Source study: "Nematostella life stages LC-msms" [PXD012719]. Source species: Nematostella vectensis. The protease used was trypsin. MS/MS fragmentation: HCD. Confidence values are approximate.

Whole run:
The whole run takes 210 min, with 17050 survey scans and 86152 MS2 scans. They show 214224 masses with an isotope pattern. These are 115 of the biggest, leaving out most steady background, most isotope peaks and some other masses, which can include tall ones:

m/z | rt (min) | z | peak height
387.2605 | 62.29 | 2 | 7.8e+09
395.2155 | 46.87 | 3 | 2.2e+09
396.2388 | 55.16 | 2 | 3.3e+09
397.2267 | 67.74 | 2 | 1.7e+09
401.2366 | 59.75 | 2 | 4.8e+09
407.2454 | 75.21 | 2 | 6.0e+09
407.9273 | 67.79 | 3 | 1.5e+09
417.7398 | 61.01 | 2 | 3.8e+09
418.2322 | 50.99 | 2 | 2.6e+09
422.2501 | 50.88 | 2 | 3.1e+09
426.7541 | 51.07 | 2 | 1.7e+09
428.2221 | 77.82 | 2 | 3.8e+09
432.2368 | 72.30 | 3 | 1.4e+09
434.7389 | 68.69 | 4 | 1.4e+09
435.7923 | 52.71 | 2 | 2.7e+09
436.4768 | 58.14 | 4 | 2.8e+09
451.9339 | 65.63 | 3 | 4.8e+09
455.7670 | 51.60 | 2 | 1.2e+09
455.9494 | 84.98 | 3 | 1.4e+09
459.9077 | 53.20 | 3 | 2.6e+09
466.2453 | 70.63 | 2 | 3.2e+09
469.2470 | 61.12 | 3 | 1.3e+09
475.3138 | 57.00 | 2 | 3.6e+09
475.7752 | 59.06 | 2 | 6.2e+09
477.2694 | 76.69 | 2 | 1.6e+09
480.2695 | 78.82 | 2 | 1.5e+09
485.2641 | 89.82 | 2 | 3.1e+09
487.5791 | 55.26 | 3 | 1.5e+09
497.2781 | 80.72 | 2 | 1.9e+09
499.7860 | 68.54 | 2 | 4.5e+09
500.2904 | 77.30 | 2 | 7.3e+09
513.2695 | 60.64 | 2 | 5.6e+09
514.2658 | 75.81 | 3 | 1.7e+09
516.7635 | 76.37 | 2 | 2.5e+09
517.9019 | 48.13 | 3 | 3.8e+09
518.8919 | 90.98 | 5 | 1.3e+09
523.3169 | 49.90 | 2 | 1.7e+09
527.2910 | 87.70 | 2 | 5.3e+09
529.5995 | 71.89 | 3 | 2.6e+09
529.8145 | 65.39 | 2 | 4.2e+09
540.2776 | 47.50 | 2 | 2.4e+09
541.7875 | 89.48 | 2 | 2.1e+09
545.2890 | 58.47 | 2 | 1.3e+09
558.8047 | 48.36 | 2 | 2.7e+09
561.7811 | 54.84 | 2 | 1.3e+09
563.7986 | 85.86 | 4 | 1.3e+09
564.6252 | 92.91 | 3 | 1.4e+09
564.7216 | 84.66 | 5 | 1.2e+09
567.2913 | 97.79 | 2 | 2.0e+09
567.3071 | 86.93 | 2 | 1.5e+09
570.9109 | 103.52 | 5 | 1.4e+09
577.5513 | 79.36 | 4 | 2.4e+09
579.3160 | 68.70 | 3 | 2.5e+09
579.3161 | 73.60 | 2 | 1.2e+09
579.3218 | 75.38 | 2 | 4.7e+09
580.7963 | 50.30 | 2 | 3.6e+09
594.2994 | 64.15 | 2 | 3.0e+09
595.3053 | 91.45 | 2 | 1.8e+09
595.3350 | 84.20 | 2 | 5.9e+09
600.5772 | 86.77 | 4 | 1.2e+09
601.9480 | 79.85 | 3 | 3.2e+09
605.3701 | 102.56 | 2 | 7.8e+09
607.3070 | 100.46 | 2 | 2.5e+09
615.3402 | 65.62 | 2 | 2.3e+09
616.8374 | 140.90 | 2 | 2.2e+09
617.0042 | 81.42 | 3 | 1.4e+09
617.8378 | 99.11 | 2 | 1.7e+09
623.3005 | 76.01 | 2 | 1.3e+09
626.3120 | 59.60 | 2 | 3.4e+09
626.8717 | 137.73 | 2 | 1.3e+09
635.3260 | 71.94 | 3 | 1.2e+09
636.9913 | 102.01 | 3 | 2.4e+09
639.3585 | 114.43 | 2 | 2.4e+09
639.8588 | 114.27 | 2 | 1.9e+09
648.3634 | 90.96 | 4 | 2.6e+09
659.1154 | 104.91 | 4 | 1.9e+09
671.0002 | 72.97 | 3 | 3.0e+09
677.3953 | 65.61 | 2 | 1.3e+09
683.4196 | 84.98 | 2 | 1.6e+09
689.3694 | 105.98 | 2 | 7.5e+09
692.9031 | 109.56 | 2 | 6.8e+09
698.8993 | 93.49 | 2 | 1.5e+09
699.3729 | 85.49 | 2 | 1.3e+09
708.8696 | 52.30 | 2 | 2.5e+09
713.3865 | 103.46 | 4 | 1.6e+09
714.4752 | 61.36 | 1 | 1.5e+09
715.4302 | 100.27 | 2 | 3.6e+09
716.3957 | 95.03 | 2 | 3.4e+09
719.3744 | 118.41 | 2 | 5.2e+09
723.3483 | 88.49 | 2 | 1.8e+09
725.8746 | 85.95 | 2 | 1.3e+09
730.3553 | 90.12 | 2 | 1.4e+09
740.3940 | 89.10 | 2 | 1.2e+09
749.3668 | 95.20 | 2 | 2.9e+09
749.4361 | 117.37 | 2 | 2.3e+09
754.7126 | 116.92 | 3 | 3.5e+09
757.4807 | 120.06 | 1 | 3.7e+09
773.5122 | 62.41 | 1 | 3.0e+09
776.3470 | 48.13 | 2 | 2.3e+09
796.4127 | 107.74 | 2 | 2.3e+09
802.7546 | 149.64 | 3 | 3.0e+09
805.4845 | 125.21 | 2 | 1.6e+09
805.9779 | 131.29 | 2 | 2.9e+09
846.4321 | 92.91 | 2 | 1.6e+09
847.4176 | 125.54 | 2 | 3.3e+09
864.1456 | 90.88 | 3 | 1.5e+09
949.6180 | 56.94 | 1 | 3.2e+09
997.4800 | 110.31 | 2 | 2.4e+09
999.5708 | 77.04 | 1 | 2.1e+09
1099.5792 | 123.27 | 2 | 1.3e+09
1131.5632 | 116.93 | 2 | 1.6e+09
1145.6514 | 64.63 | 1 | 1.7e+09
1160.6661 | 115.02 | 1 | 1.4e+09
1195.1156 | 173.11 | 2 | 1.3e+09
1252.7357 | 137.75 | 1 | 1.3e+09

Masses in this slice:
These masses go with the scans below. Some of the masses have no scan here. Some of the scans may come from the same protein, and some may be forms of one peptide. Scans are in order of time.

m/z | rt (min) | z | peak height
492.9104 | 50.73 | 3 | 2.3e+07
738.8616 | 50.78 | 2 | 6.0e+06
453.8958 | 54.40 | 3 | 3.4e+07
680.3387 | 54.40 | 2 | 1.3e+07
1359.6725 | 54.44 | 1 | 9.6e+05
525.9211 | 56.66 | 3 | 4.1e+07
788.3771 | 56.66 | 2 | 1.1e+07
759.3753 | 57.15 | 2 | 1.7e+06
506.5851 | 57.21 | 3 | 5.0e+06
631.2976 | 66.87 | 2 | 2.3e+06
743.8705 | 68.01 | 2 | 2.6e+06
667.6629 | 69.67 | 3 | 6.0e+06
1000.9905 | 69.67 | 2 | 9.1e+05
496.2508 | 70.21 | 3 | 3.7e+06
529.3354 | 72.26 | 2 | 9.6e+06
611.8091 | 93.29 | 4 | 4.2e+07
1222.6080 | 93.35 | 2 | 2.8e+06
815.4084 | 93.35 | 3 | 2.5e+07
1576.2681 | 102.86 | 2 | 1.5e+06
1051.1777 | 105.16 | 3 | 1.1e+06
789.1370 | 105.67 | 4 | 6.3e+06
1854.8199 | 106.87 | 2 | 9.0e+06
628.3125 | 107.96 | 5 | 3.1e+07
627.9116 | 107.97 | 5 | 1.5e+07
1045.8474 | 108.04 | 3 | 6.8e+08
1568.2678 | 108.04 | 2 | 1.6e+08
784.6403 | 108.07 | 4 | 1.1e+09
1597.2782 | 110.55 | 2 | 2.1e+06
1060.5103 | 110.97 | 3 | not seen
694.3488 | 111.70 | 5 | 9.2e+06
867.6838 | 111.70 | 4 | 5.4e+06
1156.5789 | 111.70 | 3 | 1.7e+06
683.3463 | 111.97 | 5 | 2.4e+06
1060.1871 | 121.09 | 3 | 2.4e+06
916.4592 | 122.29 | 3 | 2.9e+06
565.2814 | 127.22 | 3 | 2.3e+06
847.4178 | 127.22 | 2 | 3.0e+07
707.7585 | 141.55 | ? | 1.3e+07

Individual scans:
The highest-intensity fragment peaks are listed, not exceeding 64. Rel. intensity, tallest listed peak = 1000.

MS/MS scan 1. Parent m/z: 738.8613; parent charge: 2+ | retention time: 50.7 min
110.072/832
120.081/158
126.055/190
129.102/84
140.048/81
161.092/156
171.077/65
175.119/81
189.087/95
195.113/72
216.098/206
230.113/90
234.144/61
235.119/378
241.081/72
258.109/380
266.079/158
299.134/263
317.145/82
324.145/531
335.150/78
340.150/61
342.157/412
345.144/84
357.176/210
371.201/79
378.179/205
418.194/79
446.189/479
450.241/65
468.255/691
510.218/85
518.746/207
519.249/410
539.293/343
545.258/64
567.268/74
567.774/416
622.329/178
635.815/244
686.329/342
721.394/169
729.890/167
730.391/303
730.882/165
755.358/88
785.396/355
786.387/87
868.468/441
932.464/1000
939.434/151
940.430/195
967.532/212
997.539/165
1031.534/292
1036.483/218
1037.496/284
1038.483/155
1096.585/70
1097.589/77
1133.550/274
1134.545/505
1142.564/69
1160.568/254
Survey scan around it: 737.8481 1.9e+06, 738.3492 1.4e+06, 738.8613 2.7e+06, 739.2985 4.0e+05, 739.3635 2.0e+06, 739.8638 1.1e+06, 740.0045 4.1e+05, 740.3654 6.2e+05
Proposed peptide: TSQEVFVM(ox)APHSK (99%)
Source protein: Vitellogenin (NEMVEDRAFT_v1g205229, A7S177)
Peak identities:
imm(H) 110.072
imm(F) 120.081
y1-H2O 129.102
a2 161.092
b2-H2O 171.077
b2 189.087
internal SQ 216.098
internal QE-CO 230.113
y2 234.144
internal PH 235.119
internal QE 258.109
b3-H2O 299.134
b3 317.145
internal QEV 357.176
y3 371.201
a4 418.194
b4 446.189
y4-H2O 450.241
y4 468.255
y5 539.293
b5 545.258
y6-CH4SO 622.329
y11-H2O^2 635.815
y6 686.329
y7-CH4SO 721.394
y7 785.396
y8-CH4SO 868.468
y8 932.464
y9-CH4SO 967.532
y9 1031.534
y10-H2O 1142.564
y10 1160.568

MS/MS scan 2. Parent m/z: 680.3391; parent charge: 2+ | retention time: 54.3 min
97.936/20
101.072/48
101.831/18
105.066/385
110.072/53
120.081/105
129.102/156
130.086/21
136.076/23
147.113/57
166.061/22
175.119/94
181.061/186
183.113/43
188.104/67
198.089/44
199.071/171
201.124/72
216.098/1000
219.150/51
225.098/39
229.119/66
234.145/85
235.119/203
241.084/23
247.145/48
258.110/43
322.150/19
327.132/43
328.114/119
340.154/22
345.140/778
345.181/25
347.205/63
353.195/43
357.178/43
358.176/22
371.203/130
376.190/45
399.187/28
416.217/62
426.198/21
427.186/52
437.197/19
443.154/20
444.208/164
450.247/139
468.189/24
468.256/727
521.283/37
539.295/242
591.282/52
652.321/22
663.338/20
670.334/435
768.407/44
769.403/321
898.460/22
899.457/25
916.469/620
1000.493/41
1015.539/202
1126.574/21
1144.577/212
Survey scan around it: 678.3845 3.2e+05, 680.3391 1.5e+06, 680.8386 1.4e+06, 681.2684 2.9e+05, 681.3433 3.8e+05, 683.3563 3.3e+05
Against scan 1, the neutral mass is about 117.04 Da lighter. The peaks in common include that scan's y2, y3, y4 and y5.
Proposed peptide: SQEVFVMAPHSK (99%)
Source protein: Vitellogenin (NEMVEDRAFT_v1g205229, A7S177)
Peak identities:
imm(Q) 101.072
imm(H) 110.072
imm(F) 120.081
y1-H2O 129.102
y1-NH3 130.086
y1 147.113
a2 188.104
b2-H2O 198.089
b2-NH3 199.071
internal EV-CO 201.124
b2 216.098
internal VF-CO 219.150
internal HS 225.098
internal EV 229.119
y2 234.145
internal PH 235.119
internal VF 247.145
internal QE 258.110
internal PHS 322.150
b3-H2O 327.132
b3-NH3 328.114
b3 345.140
y3-H2O 353.195
internal QEV 357.178
internal EVF-H2O 358.176
y3 371.203
internal EVF 376.190
b4-H2O 426.198
b4-NH3 427.186
internal MAPH 437.197
b4 444.208
y4-H2O 450.247
y4 468.256
y5-H2O 521.283
y5 539.295
b5 591.282
y6-H2O 652.321
y6 670.334
y7 769.403
y8-H2O 898.460
y8-H2O+i 899.457
y8 916.469
y9 1015.539
y10-H2O 1126.574
y10 1144.577

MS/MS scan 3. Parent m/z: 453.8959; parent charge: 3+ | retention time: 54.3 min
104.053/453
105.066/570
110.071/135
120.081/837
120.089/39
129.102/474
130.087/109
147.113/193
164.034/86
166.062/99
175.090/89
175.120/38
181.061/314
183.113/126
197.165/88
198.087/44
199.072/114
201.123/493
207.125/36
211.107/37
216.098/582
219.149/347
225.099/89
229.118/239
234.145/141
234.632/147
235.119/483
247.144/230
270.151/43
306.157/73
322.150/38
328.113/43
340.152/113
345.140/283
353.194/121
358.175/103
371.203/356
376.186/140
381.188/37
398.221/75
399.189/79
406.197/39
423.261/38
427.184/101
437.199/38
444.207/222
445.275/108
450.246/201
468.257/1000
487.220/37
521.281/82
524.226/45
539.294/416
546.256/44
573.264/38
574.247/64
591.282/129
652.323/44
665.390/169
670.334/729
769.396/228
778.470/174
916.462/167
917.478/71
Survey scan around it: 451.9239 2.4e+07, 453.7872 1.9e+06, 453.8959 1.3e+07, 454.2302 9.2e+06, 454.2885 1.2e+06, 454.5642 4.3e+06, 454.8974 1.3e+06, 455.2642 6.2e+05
Same neutral mass as scan 2, in a different charge state and at about the same time. The peaks in common include that scan's y1, y2, y3, y4, y5, y6, y7 and y8.
Proposed peptide: SQEVFVMAPHSK (99%)
Source protein: Vitellogenin (NEMVEDRAFT_v1g205229, A7S177)
Peak identities:
imm(M) 104.053
imm(H) 110.071
imm(F) 120.081
y1-H2O 129.102
y1-NH3 130.087
y1 147.113
b2-H2O 198.087
b2-NH3 199.072
internal EV-CO 201.123
internal PH-CO 207.125
internal EV-H2O 211.107
b2 216.098
internal VF-CO 219.149
internal HS 225.099
internal EV 229.118
y2 234.145
y4^2 234.632
internal PH 235.119
internal VF 247.144
y5^2 270.151
internal APH 306.157
internal PHS 322.150
b3-NH3 328.113
b3 345.140
y3-H2O 353.194
internal EVF-H2O 358.175
y3 371.203
internal EVF 376.186
b4-NH3 427.184
internal MAPH 437.199
b4 444.207
y4-H2O 450.246
y4 468.257
y5-H2O 521.281
y5 539.294
b5-H2O 573.264
b5-NH3 574.247
b5 591.282
y6-H2O 652.323
y6 670.334
y7 769.396
y8 916.462

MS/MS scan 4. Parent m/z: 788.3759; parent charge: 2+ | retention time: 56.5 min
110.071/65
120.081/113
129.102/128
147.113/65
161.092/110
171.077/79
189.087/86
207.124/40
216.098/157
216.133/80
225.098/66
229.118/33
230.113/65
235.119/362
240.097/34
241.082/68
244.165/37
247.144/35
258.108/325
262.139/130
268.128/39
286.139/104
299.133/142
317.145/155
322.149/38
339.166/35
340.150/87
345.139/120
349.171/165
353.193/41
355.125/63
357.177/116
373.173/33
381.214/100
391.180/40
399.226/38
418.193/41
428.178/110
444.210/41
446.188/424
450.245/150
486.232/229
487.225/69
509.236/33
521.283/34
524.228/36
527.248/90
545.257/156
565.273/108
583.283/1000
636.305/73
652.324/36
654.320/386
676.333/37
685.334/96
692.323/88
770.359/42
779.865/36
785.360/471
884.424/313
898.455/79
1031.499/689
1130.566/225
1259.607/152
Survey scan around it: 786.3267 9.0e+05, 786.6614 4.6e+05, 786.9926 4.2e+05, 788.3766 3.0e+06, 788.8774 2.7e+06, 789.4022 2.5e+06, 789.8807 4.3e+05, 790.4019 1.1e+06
Compared with scan 1, the neutral mass is about 99.03 Da heavier. Recurring here: scan 1's b2, b3, b4 and b5. Moved by the same mass: that scan's y6 to 785.360 (y7 here), y7 to 884.424 (y8 here), y8 to 1031.499 (y9 here), y9 to 1130.566 (y10 here), y10 to 1259.607 (y11 here).
Proposed peptide: TSQEVFVMAPHSKD (99%)
Source protein: Vitellogenin (NEMVEDRAFT_v1g205229, A7S177)
Peak identities:
imm(H) 110.071
imm(F) 120.081
a2 161.092
b2-H2O 171.077
b2 189.087
internal PH-CO 207.124
internal SQ 216.098
internal SK 216.133
internal HS 225.098
internal EV 229.118
internal QE-CO 230.113
internal PH 235.119
internal QE-H2O 240.097
internal VF 247.144
internal QE 258.108
y2 262.139
b3-H2O 299.133
b3 317.145
internal PHS 322.149
internal QEV-H2O 339.166
internal SQE 345.139
y3 349.171
internal HSK 353.193
internal QEV 357.177
a4 418.193
b4-H2O 428.178
internal SQEV 444.210
b4 446.188
internal PHSK 450.245
y4 486.232
b5-H2O 527.248
b5 545.257
y5-H2O 565.273
y5 583.283
y6-H2O 636.305
y6 654.320
y12-H2O^2 685.334
b6 692.323
prec-NH3^2 779.865
y7 785.360
y8 884.424
y9 1031.499
y10 1130.566
y11 1259.607

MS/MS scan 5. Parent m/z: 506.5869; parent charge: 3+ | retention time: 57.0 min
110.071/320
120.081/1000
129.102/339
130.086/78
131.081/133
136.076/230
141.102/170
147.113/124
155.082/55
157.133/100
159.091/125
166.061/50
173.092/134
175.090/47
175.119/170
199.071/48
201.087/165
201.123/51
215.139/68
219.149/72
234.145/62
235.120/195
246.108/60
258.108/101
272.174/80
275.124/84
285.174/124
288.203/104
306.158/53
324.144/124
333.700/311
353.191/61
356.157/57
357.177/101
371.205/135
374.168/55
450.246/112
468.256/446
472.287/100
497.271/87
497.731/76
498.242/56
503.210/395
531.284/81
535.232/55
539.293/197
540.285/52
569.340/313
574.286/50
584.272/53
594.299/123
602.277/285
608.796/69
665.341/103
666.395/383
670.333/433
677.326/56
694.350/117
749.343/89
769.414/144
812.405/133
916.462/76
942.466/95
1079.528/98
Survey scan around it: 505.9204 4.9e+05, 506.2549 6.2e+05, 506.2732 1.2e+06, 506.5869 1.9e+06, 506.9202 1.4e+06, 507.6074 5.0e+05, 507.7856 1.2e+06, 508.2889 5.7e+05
Against scan 1, the neutral mass is about 41.03 Da heavier. Recurring here: that scan's y2, y3, y4 and y5.
Proposed peptide: (cam)-TSQEVFVMAPHSK (75%)
Source protein: Vitellogenin (NEMVEDRAFT_v1g205229, A7S177), if the peptide is right
Peak identities:
imm(H) 110.071
imm(F) 120.081
y1-H2O 129.102
y1-NH3 130.086
a1 131.081
y1 147.113
y2 234.145
internal PH 235.120
b2 246.108
internal QE 258.108
internal APH 306.158
y3-H2O 353.191
b3-H2O 356.157
internal QEV 357.177
y3 371.205
b3 374.168
y4-H2O 450.246
y4 468.256
b4 503.210
y5 539.293
a5 574.286
b5-H2O 584.272
b5 602.277
y6 670.333
b6 749.343
y8 916.462

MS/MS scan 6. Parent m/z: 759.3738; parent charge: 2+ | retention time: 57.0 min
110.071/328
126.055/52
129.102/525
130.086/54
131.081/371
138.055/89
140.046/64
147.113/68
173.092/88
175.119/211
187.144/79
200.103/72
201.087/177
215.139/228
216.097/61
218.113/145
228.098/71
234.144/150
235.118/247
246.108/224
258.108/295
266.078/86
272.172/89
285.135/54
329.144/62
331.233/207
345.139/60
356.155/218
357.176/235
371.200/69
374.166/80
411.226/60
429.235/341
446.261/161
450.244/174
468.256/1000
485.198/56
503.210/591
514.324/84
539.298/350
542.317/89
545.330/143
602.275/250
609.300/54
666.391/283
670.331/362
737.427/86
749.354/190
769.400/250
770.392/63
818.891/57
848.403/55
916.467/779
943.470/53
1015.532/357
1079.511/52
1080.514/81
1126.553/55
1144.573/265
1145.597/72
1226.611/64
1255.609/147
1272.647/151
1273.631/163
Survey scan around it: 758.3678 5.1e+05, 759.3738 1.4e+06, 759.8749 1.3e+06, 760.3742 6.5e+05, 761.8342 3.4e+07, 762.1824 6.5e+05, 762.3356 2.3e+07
Relative to scan 1, the neutral mass is about 41.02 Da heavier. The peaks in common include that scan's y2, y3, y4 and y5.
Proposed peptide: (cam)-TSQEVFVMAPHSK (70%)
Source protein: Vitellogenin (NEMVEDRAFT_v1g205229, A7S177), if the peptide is right
Peak identities:
imm(H) 110.071
y1-H2O 129.102
y1-NH3 130.086
a1 131.081
y1 147.113
internal SQ 216.097
a2 218.113
b2-H2O 228.098
y2 234.144
internal PH 235.118
b2 246.108
internal QE 258.108
internal SQE 345.139
b3-H2O 356.155
internal QEV 357.176
y3 371.200
b3 374.166
y4-H2O 450.244
y4 468.256
b4-H2O 485.198
b4 503.210
y5 539.298
b5 602.275
y6 670.331
b6 749.354
y7 769.400
b7 848.403
y8 916.467
y9 1015.532
y10-H2O 1126.553
y10 1144.573
y11-NH3 1255.609
y11 1272.647

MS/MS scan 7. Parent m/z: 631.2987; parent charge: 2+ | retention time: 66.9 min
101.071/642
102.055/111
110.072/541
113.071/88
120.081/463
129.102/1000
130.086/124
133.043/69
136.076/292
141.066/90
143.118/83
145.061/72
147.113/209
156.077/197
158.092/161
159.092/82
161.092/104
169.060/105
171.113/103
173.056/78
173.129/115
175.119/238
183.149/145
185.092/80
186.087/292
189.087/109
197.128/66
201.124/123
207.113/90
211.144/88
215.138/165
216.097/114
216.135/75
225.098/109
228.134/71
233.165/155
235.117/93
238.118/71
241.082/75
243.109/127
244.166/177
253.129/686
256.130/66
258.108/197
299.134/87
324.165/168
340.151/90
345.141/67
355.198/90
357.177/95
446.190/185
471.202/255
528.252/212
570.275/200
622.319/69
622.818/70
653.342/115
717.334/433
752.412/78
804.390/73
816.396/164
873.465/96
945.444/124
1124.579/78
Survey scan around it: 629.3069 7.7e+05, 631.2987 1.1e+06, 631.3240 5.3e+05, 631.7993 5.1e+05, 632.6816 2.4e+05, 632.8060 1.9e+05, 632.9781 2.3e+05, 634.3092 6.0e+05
Against scan 1, this peptide measures about 215.13 Da lighter. The peaks in common include scan 1's b2 and b4. Shifted by that mass: scan 1's y3 to 156.077 (y1 here), y4 to 253.129 (y2 here), y5 to 324.165 (y3 here), y6 to 471.202 (y4 here), y7 to 570.275 (y5 here).
Proposed peptide: TSQEVFVM(ox)APH (99%)
Source protein: Vitellogenin (NEMVEDRAFT_v1g205229, A7S177)
Peak identities:
imm(Q) 101.071
imm(E) 102.055
imm(H) 110.072
imm(F) 120.081
y1 156.077
a2 161.092
b2 189.087
y2-H2O 235.117
y2 253.129
b3-H2O 299.134
y3 324.165
internal SQE 345.141
internal QEV 357.177
b4 446.190
y4 471.202
y9-H2O^2 528.252
y5 570.275
y6-CH4SO 653.342
y6 717.334
y7-CH4SO 752.412
y7 816.396
y8 945.444

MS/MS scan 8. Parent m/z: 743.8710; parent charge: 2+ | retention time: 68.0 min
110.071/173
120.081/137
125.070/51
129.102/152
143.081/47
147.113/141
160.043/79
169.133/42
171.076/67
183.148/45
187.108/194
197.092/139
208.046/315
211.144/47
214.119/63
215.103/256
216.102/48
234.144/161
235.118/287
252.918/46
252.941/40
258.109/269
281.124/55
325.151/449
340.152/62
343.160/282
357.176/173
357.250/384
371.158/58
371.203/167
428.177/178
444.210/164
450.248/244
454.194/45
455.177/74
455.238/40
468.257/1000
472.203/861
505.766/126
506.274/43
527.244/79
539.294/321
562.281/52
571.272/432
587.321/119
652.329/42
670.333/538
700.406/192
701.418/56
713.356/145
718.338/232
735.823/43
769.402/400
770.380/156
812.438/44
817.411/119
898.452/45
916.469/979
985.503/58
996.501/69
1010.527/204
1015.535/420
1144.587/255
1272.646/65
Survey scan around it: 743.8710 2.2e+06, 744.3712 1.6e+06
Compared with scan 1, this peptide measures about 10.02 Da heavier. Recurring here: that scan's y2, y3, y4 and y5.
Proposed peptide: (+26)-TSQEVFVMAPHSK (90%)
Source protein: Vitellogenin (NEMVEDRAFT_v1g205229, A7S177)
Peak identities:
imm(H) 110.071
imm(F) 120.081
y1-H2O 129.102
y1 147.113
a2 187.108
b2-H2O 197.092
b2 215.103
y2 234.144
internal PH 235.118
internal QE 258.109
b3-H2O 325.151
b3 343.160
internal QEV 357.176
y3 371.203
a4 444.210
y4-H2O 450.248
b4-H2O 454.194
b4-NH3 455.177
y4 468.257
b4 472.203
y5 539.294
b5 571.272
y6-H2O 652.329
y6 670.333
b6 718.338
y7 769.402
b7 817.411
y8-H2O 898.452
y8 916.469
y9 1015.535
y10 1144.587
y11 1272.646

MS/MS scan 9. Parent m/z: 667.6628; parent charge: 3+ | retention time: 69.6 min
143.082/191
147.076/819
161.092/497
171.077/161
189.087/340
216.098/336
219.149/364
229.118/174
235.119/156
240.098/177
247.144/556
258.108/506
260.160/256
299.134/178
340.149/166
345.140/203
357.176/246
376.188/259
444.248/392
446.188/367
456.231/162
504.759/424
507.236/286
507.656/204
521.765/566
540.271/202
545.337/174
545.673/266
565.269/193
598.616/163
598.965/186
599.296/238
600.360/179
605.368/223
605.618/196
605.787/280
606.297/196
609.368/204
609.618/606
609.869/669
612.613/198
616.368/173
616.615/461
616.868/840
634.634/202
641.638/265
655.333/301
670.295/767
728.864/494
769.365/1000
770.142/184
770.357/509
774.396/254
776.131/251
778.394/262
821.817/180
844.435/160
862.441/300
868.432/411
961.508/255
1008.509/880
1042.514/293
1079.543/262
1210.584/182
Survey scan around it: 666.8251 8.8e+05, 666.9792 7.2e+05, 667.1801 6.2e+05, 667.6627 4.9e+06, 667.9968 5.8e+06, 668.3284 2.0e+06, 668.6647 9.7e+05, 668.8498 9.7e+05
Compared with scan 4, this peptide measures about 425.23 Da heavier. Shared peaks include that scan's b2 and b4. Shifted by that mass: that scan's y3 to 774.396 (y7 here), y5 to 1008.509 (y9 here), y6 to 1079.543 (y10 here), y7 to 1210.584 (y11 here).
Proposed peptide: TSQEVFVMAPHSKDPSIQ (99%)
Source protein: Vitellogenin (NEMVEDRAFT_v1g205229, A7S177)
Peak identities:
y1 147.076
a2 161.092
b2-H2O 171.077
b2 189.087
y2 260.160
b3-H2O 299.134
internal SQE 345.140
internal QEV 357.176
internal EVF 376.188
y4 444.248
b4 446.188
y8^2 456.231
y9^2 504.759
y10^2 540.271
internal PHSKD 565.269
y12^2 655.333
y13^2 728.864
b14-H2O^2 770.357
y7 774.396
y14^2 778.394
y9 1008.509
y10 1079.543
y11 1210.584

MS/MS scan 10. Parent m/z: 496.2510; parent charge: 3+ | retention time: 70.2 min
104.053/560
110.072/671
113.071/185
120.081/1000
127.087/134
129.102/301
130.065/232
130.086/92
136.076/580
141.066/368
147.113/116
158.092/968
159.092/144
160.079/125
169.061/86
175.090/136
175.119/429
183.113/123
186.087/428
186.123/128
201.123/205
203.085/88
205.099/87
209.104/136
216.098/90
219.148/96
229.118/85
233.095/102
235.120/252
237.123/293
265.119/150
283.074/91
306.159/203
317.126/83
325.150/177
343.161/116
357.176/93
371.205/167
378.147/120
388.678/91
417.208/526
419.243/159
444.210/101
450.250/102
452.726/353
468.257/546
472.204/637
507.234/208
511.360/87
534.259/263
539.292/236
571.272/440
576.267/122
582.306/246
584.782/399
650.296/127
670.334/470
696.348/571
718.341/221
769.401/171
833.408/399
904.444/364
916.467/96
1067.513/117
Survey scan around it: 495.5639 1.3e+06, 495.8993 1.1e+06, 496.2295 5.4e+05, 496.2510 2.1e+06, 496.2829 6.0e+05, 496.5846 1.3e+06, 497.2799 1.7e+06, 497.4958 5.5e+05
The same neutral mass as scan 8, at another charge, but 2 min later. Recurring here: scan 8's b6, y1, y3, y4, y5, y6, y7 and y8.
Proposed peptide: (+26)-TSQEVFVMAPHSK (90%)
Source protein: Vitellogenin (NEMVEDRAFT_v1g205229, A7S177)
Peak identities:
imm(M) 104.053
imm(H) 110.072
imm(F) 120.081
y1-H2O 129.102
y1-NH3 130.086
y1 147.113
internal APH 306.159
b3-H2O 325.150
b3 343.161
internal QEV 357.176
y3 371.205
a4 444.210
y4-H2O 450.250
y4 468.257
b4 472.204
y5 539.292
b5 571.272
y6 670.334
b6 718.341
y7 769.401
y8 916.467

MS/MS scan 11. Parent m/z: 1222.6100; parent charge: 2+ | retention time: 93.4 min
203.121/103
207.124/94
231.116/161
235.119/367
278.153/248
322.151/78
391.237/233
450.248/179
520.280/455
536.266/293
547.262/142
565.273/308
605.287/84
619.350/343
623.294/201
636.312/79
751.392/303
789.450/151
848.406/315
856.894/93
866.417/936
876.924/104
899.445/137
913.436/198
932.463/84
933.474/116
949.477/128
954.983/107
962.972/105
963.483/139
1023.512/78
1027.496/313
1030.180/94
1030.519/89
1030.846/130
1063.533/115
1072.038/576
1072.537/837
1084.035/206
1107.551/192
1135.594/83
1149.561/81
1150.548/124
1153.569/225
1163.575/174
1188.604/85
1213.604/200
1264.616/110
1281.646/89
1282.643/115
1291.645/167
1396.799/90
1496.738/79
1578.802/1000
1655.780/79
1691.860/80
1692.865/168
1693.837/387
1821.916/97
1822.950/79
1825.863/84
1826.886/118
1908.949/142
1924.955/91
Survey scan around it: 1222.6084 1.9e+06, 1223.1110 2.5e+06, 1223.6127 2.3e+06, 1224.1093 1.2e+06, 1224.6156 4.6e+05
Proposed peptide: VMAPHSKDPSIQGFC(cam)GIVEIMK (99%)
Source protein: Vitellogenin (NEMVEDRAFT_v1g205229, A7S177)
Peak identities:
a2 203.121
internal PH-CO 207.124
b2 231.116
internal PH 235.119
y2 278.153
internal PHS 322.151
y3 391.237
internal PHSK 450.248
y4 520.280
b5 536.266
internal PHSKD 565.273
b6-H2O 605.287
y5 619.350
b6 623.294
b7 751.392
y7 789.450
b8-H2O 848.406
b16^2 856.894
b8 866.417
b17^2 913.436
y8-NH3 932.463
y8 949.477
y17^2 954.983
b18^2 962.972
b9 963.483
y18^2 1023.512
b19^2 1027.496
y19-NH3^2 1063.533
y19^2 1072.038
y19^2+i 1072.537
b20^2 1084.035
y20^2 1107.551
a11 1135.594
b21^2 1149.561
y10 1153.569
b11 1163.575
prec-H2O^2 1213.604
y11-NH3 1264.616
y11 1281.646
y11+i 1282.643
b12 1291.645
y14 1578.802
b15 1655.780
y15 1693.837
y16 1821.916
b17 1825.863
y17 1908.949
b18 1924.955

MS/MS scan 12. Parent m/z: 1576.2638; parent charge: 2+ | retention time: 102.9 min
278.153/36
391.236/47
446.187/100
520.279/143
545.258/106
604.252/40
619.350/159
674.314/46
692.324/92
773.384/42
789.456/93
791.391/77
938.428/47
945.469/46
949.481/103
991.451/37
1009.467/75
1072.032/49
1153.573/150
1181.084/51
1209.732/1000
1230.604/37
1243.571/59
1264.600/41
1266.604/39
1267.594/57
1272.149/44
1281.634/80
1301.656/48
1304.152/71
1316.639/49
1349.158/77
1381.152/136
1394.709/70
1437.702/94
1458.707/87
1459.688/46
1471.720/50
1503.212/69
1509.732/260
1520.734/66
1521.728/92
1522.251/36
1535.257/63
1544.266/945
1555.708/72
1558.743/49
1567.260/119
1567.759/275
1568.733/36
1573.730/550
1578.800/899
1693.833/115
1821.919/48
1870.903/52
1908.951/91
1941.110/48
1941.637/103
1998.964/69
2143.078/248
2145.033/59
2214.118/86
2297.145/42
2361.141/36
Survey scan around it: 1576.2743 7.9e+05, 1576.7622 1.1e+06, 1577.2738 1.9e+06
Against scan 1, the neutral mass is about 1674.80 Da heavier. Recurring here: that scan's b4 and b5. Shifted by that mass: scan 1's y2 to 1908.951 (y17 here), y4 to 2143.078 (y19 here), y5 to 2214.118 (y20 here), y6 to 2361.141 (y21 here).
Proposed peptide: TSQEVFVM(ox)APHSKDPSIQGFC(cam)GIVEIMK (99%)
Source protein: Vitellogenin (NEMVEDRAFT_v1g205229, A7S177)
Peak identities:
y2 278.153
y3 391.236
b4 446.187
y4 520.279
b5 545.258
y5 619.350
b6-H2O 674.314
b6 692.324
b7-H2O 773.384
y7 789.456
b7 791.391
b8 938.428
b9-CH4SO 945.469
y8 949.481
b9-H2O 991.451
b9 1009.467
y19^2 1072.032
y10 1153.573
y21^2 1181.084
y22^2 1230.604
b11 1243.571
y11-NH3 1264.600
b12-CH4SO 1266.604
y23-CH4SO^2 1272.149
y11 1281.634
y23^2 1304.152
b24^2 1316.639
b25^2 1381.152
y12 1394.709
b26^2 1437.702
b13 1458.707
b27^2 1503.212
b14-CH4SO 1509.732
prec-CH4SO^2 1544.266
b14-H2O 1555.708
prec-H2O^2 1567.260
prec-NH3^2 1567.759
b14 1573.730
y14 1578.800
y15 1693.833
y16 1821.919
b17 1870.903
y17 1908.951
b18 1998.964
y19 2143.078
y20 2214.118
y21-CH4SO 2297.145
y21 2361.141

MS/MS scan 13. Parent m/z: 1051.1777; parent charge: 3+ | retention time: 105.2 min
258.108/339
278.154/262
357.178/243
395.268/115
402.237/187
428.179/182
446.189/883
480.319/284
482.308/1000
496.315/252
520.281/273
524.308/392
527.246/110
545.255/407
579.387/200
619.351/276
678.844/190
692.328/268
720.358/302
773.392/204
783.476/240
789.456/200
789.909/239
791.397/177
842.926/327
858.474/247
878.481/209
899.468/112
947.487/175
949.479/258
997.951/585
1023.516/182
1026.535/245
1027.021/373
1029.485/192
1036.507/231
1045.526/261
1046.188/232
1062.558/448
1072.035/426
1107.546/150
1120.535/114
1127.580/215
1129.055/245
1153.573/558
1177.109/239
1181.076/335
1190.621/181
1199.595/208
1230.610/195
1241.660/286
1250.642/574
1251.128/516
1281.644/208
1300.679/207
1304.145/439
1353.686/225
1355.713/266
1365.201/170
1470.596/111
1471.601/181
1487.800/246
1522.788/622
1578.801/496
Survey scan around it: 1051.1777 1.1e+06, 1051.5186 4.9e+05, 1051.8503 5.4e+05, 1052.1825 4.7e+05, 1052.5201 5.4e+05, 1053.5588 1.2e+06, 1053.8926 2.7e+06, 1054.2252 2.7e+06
Same neutral mass as scan 12, at another charge, but 2 min later. Recurring here: that scan's y8, y10, y11, y14, y19^2, y21^2, y22^2 and y23^2.
Proposed peptide: TSQEVFVM(ox)APHSKDPSIQGFC(cam)GIVEIMK (99%)
Source protein: Vitellogenin (NEMVEDRAFT_v1g205229, A7S177)
Peak identities:
y2 278.154
internal QEV 357.178
b4-H2O 428.179
b4 446.189
y4 520.281
b5-H2O 527.246
b5 545.255
y5 619.351
b6 692.328
b7-H2O 773.392
y7 789.456
y14^2 789.909
b7 791.397
y8 949.479
y18^2 1023.516
y19^2 1072.035
y20^2 1107.546
y10 1153.573
y21^2 1181.076
y22^2 1230.610
y11 1281.644
y23^2 1304.145
y24^2 1353.686
y14 1578.801

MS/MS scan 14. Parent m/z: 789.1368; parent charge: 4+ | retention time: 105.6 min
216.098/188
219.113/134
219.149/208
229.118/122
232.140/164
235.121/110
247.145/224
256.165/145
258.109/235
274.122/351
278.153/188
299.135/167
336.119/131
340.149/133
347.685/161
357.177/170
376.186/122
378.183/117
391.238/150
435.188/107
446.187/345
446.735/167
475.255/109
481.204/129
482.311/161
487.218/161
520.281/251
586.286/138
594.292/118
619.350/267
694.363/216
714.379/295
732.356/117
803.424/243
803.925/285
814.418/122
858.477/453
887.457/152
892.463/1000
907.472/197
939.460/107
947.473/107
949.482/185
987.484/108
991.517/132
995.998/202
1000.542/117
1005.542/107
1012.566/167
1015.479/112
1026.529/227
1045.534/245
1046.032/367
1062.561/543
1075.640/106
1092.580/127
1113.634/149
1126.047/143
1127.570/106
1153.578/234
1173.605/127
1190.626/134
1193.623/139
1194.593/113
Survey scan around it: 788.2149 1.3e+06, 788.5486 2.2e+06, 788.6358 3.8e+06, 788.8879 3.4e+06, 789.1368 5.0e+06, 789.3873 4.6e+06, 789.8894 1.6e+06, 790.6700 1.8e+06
Proposed peptide: TSQEVFVM(ox)APHSKDPSIQGFC(cam)GIVEIMK via the M+2 peak (85%)
Source protein: Vitellogenin (NEMVEDRAFT_v1g205229, A7S177)
Peak identities:
y2 278.153
b3-H2O 299.135
y3 391.238
b4 446.187
y4 520.281
y5 619.350
y8 949.482
y10 1153.578

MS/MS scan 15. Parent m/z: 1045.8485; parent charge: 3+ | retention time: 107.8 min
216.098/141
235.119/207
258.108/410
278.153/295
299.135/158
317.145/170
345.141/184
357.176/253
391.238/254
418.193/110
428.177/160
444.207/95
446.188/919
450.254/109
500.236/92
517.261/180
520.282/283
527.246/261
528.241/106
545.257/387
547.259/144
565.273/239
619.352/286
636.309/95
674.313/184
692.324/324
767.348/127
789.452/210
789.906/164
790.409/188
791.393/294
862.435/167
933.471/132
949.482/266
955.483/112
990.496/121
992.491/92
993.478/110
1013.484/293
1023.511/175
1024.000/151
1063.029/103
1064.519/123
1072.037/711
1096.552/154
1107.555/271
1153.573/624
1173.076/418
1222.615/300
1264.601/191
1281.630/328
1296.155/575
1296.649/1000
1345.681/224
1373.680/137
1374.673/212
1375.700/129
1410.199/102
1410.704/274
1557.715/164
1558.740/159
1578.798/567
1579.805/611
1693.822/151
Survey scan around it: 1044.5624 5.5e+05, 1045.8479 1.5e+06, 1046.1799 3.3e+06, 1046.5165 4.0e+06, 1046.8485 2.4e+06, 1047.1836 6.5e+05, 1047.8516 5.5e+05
Against scan 13, this peptide measures about 15.99 Da lighter. Shared peaks include that scan's y8, y10, y11, y14, y14^2, y18^2, y19^2 and y20^2. Moved by the same mass, divided by the ion's charge: that scan's y21^2 to 1173.076, y22^2 to 1222.615, y23^2 to 1296.155, y24^2 to 1345.681.
Proposed peptide: TSQEVFVMAPHSKDPSIQGFC(cam)GIVEIMK (99%)
Source protein: Vitellogenin (NEMVEDRAFT_v1g205229, A7S177)
Peak identities:
internal SQ 216.098
internal PH 235.119
internal QE 258.108
y2 278.153
b3-H2O 299.135
b3 317.145
internal SQE 345.141
internal QEV 357.176
y3 391.238
a4 418.193
b4-H2O 428.177
internal SQEV 444.207
b4 446.188
a5 517.261
y4 520.282
b5-H2O 527.246
b5 545.257
internal PHSKD 565.273
y5 619.352
b6-H2O 674.313
b6 692.324
y7 789.452
y14^2 789.906
y14^2+i 790.409
b7 791.393
y8 949.482
b9 993.478
y18^2 1023.511
y19-H2O^2 1063.029
y19^2 1072.037
y9 1096.552
y20^2 1107.555
y10 1153.573
y21^2 1173.076
y22^2 1222.615
y11-NH3 1264.601
y11 1281.630
y23^2 1296.155
y23^2+i 1296.649
y24^2 1345.681
y25^2 1410.199
y25^2+i 1410.704
y14 1578.798
y14+i 1579.805
y15 1693.822

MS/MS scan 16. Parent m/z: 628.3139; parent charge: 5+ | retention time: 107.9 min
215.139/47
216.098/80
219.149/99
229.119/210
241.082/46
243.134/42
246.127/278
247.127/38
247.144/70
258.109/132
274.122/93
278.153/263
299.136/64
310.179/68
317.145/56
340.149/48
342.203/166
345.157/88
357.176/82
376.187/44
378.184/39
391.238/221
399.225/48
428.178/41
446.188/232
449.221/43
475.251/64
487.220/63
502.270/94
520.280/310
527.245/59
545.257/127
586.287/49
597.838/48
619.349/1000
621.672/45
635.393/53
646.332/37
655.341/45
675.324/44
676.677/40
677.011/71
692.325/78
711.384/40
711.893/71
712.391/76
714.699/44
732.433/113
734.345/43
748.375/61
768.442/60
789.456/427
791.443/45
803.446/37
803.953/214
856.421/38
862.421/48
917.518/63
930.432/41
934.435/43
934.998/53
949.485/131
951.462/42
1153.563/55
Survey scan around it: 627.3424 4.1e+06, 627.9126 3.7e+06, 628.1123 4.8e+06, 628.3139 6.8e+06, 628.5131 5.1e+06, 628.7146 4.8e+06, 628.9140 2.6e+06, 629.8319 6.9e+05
Proposed peptide: TSQEVFVMAPHSKDPSIQGFC(cam)GIVEIMK via the M+2 peak (90%)
Source protein: Vitellogenin (NEMVEDRAFT_v1g205229, A7S177)
Peak identities:
internal EI-CO 215.139
internal SQ 216.098
internal VF-CO 219.149
internal EV 229.119
internal EI 243.134
internal VF 247.144
internal QE 258.109
y2 278.153
b3-H2O 299.136
y5^2 310.179
b3 317.145
internal IVE 342.203
internal QEV 357.176
internal EVF 376.187
internal FVM 378.184
y3 391.238
internal GIVE 399.225
b4-H2O 428.178
b4 446.188
internal FVMA 449.221
y8^2 475.251
y4-H2O 502.270
y4 520.280
b5-H2O 527.245
b5 545.257
y5 619.349
b6 692.325
y6 732.433
y7 789.456
y8 949.485

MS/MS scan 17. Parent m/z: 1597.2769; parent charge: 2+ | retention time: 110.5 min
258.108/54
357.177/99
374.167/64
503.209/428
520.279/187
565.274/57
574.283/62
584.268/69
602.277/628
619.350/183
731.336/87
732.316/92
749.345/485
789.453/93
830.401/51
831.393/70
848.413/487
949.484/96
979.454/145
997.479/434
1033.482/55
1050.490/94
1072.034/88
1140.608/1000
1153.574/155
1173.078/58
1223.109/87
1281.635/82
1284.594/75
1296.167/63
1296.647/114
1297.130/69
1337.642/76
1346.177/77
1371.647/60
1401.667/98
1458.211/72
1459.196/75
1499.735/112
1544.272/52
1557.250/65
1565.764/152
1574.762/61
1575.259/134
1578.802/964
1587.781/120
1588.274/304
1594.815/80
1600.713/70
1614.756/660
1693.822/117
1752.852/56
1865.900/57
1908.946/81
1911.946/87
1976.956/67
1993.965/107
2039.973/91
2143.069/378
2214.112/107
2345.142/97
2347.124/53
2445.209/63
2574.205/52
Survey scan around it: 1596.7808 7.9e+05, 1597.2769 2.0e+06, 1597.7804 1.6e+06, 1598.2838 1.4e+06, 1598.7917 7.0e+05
Proposed peptide: none found

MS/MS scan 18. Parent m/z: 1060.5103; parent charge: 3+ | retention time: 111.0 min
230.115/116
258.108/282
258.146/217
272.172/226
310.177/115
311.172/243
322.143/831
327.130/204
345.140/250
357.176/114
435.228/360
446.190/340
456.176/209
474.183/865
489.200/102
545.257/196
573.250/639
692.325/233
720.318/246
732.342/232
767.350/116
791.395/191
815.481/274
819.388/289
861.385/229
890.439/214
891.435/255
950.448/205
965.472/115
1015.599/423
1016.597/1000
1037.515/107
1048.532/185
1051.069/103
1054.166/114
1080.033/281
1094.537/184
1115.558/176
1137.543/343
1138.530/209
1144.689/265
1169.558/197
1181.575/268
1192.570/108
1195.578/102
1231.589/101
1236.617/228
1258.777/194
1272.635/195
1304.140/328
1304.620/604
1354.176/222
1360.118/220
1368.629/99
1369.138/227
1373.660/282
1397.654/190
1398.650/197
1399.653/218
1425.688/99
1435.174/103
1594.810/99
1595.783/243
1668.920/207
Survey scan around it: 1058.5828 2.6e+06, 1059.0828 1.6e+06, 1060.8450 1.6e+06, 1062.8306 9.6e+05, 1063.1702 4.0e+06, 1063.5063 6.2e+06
Proposed peptide: (fo)-TSQEVFVMAPHSKDPSIQGFC(cam)GIVEIM(ox)K (35%)
Source protein: Vitellogenin (NEMVEDRAFT_v1g205229, A7S177), if the peptide is right
Peak identities:
b3-H2O 327.130
b3 345.140
internal QEV 357.176
a4 446.190
b4-H2O 456.176
b4 474.183
a5 545.257
b5 573.250
a6 692.325
b6 720.318
a7 791.395
b7 819.388
y8 965.472
y19^2 1080.033
y9-H2O 1094.537
y20^2 1115.558
y10 1169.558
y23^2 1304.140
b26-NH3^2 1435.174

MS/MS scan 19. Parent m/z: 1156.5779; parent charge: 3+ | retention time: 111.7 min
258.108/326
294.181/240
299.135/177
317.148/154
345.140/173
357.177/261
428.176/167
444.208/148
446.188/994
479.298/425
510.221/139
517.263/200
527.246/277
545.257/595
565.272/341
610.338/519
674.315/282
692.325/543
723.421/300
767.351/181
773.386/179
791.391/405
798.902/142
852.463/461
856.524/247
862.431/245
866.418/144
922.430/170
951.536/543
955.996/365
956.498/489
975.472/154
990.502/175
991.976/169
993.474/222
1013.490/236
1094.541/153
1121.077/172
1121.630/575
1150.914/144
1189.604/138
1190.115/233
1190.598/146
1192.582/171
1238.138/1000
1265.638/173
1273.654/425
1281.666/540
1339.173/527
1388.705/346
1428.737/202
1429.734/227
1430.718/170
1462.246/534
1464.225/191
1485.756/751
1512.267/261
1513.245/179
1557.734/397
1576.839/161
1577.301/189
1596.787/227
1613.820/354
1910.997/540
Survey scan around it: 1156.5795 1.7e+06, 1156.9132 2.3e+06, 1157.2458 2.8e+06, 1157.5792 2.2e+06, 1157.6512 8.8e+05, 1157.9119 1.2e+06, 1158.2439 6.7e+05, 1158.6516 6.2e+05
Compared with scan 15, the neutral mass is about 332.19 Da heavier. The peaks in common include scan 15's b3, b4, b5, b6, b7 and b9. Shifted by that mass: scan 15's y2 to 610.338 (y4 here), y3 to 723.421 (y5 here), y4 to 852.463 (y6 here), y5 to 951.536 (y7 here), y7 to 1121.630 (y9 here).
Proposed peptide: TSQEVFVMAPHSKDPSIQGFC(cam)GIVEIMK(cam)FK (90%)
Source protein: Vitellogenin (NEMVEDRAFT_v1g205229, A7S177)
Peak identities:
internal QE 258.108
y2 294.181
b3-H2O 299.135
b3 317.148
internal SQE 345.140
internal QEV 357.177
b4-H2O 428.176
internal SQEV 444.208
b4 446.188
y3 479.298
a5 517.263
b5-H2O 527.246
b5 545.257
internal PHSKD 565.272
y4 610.338
b6-H2O 674.315
b6 692.325
y5 723.421
b7-H2O 773.386
b7 791.391
y13-NH3^2 798.902
y6 852.463
b8 922.430
y7 951.536
y16^2 955.996
y16^2+i 956.498
b9-H2O 975.472
b18^2 991.976
b9 993.474
y19^2 1121.077
y9 1121.630
prec-NH3^3 1150.914
y20^2 1189.604
y20^2+i 1190.115
y21^2 1238.138
y22^2 1273.654
y10 1281.666
y23^2 1339.173
y24^2 1388.705
y11 1428.737
y11+i 1429.734
y25^2 1462.246
y12 1485.756
b14 1557.734
y13-NH3 1596.787
y13 1613.820
y16 1910.997

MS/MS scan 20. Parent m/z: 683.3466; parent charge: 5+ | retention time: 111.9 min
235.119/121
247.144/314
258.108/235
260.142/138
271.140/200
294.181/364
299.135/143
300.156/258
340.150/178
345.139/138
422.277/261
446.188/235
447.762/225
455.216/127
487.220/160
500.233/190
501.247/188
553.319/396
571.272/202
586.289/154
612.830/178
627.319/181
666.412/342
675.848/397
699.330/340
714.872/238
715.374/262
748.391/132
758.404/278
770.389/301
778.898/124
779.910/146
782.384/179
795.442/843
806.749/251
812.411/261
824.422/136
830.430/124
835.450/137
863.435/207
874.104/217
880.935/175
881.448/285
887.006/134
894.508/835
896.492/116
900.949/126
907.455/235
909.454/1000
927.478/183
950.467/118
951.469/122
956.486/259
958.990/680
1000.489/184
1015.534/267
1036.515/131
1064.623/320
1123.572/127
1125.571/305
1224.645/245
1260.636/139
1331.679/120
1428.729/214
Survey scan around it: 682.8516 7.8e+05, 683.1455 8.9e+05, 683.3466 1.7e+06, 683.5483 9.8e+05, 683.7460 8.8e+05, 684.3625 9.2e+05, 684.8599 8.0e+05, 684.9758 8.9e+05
Proposed peptide: TSQEVFVMAPHSKDPSIQGFC(cam)GIVEIMKFK via the M+2 peak (99%)
Source protein: Vitellogenin (NEMVEDRAFT_v1g205229, A7S177)
Peak identities:
y2 294.181
b3-H2O 299.135
internal SQE 345.139
y3 422.277
b4 446.188
y7^2 447.762
y4 553.319
y10^2 612.830
y5 666.412
y12^2 714.872
y12^2+i 715.374
y13-NH3^2 770.389
y13^2 778.898
y6 795.442
y21^3 806.749
y22^3 830.430
y14^2 835.450
y23^3 874.104
y7 894.508
y16^2 927.478
y9 1064.623
y10 1224.645
y12 1428.729

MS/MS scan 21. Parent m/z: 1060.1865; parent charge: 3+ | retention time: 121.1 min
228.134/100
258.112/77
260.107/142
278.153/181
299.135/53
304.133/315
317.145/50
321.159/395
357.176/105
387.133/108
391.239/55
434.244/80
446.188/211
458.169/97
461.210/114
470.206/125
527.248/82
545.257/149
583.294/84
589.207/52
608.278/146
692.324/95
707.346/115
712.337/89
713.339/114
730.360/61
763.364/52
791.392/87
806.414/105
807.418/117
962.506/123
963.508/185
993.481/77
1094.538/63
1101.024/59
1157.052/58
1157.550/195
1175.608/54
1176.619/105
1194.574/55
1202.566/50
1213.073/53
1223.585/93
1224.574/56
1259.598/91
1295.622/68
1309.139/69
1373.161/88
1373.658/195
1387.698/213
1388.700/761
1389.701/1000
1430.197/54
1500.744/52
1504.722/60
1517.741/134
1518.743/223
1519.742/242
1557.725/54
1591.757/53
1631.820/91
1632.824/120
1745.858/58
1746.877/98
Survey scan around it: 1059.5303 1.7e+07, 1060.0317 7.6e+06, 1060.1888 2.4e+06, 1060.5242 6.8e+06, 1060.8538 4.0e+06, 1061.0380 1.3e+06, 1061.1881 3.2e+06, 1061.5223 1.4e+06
Proposed peptide: unknown

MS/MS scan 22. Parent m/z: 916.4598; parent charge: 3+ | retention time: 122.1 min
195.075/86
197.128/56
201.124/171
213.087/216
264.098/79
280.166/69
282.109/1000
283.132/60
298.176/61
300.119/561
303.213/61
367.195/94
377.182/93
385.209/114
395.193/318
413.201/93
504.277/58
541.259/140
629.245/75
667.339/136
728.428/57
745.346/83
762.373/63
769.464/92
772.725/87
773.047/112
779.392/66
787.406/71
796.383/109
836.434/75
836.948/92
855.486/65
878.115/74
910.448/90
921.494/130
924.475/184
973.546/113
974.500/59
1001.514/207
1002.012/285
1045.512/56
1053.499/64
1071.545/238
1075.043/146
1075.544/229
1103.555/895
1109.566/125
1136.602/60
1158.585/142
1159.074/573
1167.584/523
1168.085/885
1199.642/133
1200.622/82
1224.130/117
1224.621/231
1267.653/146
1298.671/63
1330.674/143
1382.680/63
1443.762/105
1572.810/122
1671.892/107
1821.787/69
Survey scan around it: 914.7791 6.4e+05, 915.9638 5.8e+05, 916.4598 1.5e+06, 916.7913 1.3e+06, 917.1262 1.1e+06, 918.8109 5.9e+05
Proposed peptide: DPSIQGFC(cam)GIVEIMKFKEYSIER via the M+1 peak (99%)
Source protein: Vitellogenin (NEMVEDRAFT_v1g205229, A7S177)
Peak identities:
b2-H2O 195.075
internal SI 201.124
b2 213.087
internal PSI-H2O 280.166
b3-H2O 282.109
internal PSI 298.176
b3 300.119
a4 385.209
b4-H2O 395.193
b4 413.201
y4 504.277
b5 541.259
y5 667.339
b7 745.346
y6 796.383
y13^2 836.434
prec-NH3^3 910.448
y15^2 921.494
y7 924.475
y16^2 1001.514
y16^2+i 1002.012
y8 1071.545
y17^2 1075.043
y17^2+i 1075.544
y18^2 1103.555
y19-H2O^2 1158.585
y19-NH3^2 1159.074
y19^2 1167.584
y19^2+i 1168.085
y9 1199.642
y20^2 1224.130
y20^2+i 1224.621
y21^2 1267.653
y10 1330.674
y11 1443.762
y12 1572.810
y13 1671.892

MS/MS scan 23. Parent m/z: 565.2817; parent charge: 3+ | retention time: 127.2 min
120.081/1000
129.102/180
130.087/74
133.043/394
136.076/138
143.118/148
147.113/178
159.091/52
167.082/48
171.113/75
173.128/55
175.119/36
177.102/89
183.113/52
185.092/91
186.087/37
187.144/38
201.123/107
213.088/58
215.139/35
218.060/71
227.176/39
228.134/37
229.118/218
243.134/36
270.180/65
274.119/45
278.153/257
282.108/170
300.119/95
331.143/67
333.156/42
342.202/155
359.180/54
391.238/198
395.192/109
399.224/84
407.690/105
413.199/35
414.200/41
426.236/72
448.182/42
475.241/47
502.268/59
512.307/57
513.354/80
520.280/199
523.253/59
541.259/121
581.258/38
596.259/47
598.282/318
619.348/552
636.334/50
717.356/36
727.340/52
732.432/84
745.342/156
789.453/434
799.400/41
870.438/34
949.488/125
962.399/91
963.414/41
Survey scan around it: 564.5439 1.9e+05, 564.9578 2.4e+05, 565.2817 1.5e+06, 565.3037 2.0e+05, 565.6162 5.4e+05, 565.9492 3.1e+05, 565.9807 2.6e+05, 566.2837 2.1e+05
Against scan 11, this peptide measures about 750.38 Da lighter. Recurring here: that scan's y2, y3, y4, y5, y7 and y8. Moved by the same mass: that scan's b11 to 413.199 (b4 here), b12 to 541.259 (b5 here).
Proposed peptide: DPSIQGFC(cam)GIVEIMK (99%)
Source protein: Vitellogenin (NEMVEDRAFT_v1g205229, A7S177)
Peak identities:
imm(F) 120.081
y1-H2O 129.102
y1-NH3 130.087
imm(C(cam)) 133.043
internal GI-CO 143.118
y1 147.113
internal GI 171.113
internal SI-CO 173.128
internal SI-H2O 183.113
a2 185.092
internal QG 186.087
internal SI 201.123
b2 213.088
internal EI-CO 215.139
internal C(cam)G 218.060
internal VE 229.118
internal EI 243.134
internal GIV 270.180
y2 278.153
b3-H2O 282.108
b3 300.119
internal C(cam)GI 331.143
internal QGF 333.156
internal IVE 342.202
y3 391.238
b4-H2O 395.192
internal GIVE 399.224
b4 413.199
internal PSIQ 426.236
y8^2 475.241
y4-H2O 502.268
y4 520.280
b5-H2O 523.253
b5 541.259
b6-NH3 581.258
b6 598.282
y5 619.348
b7-H2O 727.340
y6 732.432
y7 789.453
y8 949.488
b9 962.399

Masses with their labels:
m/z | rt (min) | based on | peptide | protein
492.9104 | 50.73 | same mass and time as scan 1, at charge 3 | TSQEVFVM(ox)APHSK | Vitellogenin (A7S177)
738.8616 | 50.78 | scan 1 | TSQEVFVM(ox)APHSK | Vitellogenin (A7S177)
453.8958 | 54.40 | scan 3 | SQEVFVMAPHSK | Vitellogenin (A7S177)
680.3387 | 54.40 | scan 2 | SQEVFVMAPHSK | Vitellogenin (A7S177)
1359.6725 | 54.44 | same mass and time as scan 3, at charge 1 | SQEVFVMAPHSK | Vitellogenin (A7S177)
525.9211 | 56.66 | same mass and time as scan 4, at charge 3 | TSQEVFVMAPHSKD | Vitellogenin (A7S177)
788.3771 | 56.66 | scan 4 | TSQEVFVMAPHSKD | Vitellogenin (A7S177)
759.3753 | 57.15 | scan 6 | (cam)-TSQEVFVMAPHSK (uncertain) | Vitellogenin (A7S177), if the peptide is right
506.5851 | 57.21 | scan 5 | (cam)-TSQEVFVMAPHSK (uncertain) | Vitellogenin (A7S177), if the peptide is right
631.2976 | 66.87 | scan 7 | TSQEVFVM(ox)APH | Vitellogenin (A7S177)
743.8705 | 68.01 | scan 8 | (+26)-TSQEVFVMAPHSK | Vitellogenin (A7S177)
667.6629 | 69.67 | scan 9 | TSQEVFVMAPHSKDPSIQ | Vitellogenin (A7S177)
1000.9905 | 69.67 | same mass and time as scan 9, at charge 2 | TSQEVFVMAPHSKDPSIQ | Vitellogenin (A7S177)
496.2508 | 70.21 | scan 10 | (+26)-TSQEVFVMAPHSK | Vitellogenin (A7S177)
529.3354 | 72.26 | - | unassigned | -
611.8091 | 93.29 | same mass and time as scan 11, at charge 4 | VMAPHSKDPSIQGFC(cam)GIVEIMK | Vitellogenin (A7S177)
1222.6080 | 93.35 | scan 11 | VMAPHSKDPSIQGFC(cam)GIVEIMK | Vitellogenin (A7S177)
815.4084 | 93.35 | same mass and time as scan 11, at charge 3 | VMAPHSKDPSIQGFC(cam)GIVEIMK | Vitellogenin (A7S177)
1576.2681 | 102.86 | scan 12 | TSQEVFVM(ox)APHSKDPSIQGFC(cam)GIVEIMK | Vitellogenin (A7S177)
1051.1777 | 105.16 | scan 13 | TSQEVFVM(ox)APHSKDPSIQGFC(cam)GIVEIMK | Vitellogenin (A7S177)
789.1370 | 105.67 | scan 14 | TSQEVFVM(ox)APHSKDPSIQGFC(cam)GIVEIMK via the M+2 peak | Vitellogenin (A7S177)
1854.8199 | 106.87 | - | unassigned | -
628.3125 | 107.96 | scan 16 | TSQEVFVMAPHSKDPSIQGFC(cam)GIVEIMK via the M+2 peak | Vitellogenin (A7S177)
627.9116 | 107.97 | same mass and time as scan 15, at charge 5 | TSQEVFVMAPHSKDPSIQGFC(cam)GIVEIMK | Vitellogenin (A7S177)
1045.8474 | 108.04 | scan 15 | TSQEVFVMAPHSKDPSIQGFC(cam)GIVEIMK | Vitellogenin (A7S177)
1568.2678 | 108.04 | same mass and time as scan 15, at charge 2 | TSQEVFVMAPHSKDPSIQGFC(cam)GIVEIMK | Vitellogenin (A7S177)
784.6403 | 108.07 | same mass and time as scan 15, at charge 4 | TSQEVFVMAPHSKDPSIQGFC(cam)GIVEIMK | Vitellogenin (A7S177)
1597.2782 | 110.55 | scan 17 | unassigned | -
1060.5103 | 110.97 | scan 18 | (fo)-TSQEVFVMAPHSKDPSIQGFC(cam)GIVEIM(ox)K (only a guess) | Vitellogenin (A7S177), if the peptide is right
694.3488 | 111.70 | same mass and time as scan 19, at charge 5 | TSQEVFVMAPHSKDPSIQGFC(cam)GIVEIMK(cam)FK | Vitellogenin (A7S177)
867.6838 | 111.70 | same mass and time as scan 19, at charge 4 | TSQEVFVMAPHSKDPSIQGFC(cam)GIVEIMK(cam)FK | Vitellogenin (A7S177)
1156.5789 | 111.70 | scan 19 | TSQEVFVMAPHSKDPSIQGFC(cam)GIVEIMK(cam)FK | Vitellogenin (A7S177)
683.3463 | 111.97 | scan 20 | TSQEVFVMAPHSKDPSIQGFC(cam)GIVEIMKFK via the M+2 peak | Vitellogenin (A7S177)
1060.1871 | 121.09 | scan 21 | unassigned | -
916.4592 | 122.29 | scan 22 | DPSIQGFC(cam)GIVEIMKFKEYSIER via the M+1 peak | Vitellogenin (A7S177)
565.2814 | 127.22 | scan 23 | DPSIQGFC(cam)GIVEIMK | Vitellogenin (A7S177)
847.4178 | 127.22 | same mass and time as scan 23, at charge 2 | DPSIQGFC(cam)GIVEIMK | Vitellogenin (A7S177)
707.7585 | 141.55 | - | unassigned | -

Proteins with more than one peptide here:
- Scans 1, 2, 3, 4, 7, 8, 9, 10, 11, 12, 13, 14, 15, 16, 19, 20, 22 and 23: 10 peptides of Vitellogenin (NEMVEDRAFT_v1g205229, A7S177). These scans cover residues 1014-1049 of its 1488 residues. Scans 5, 6 and 18 may belong here too.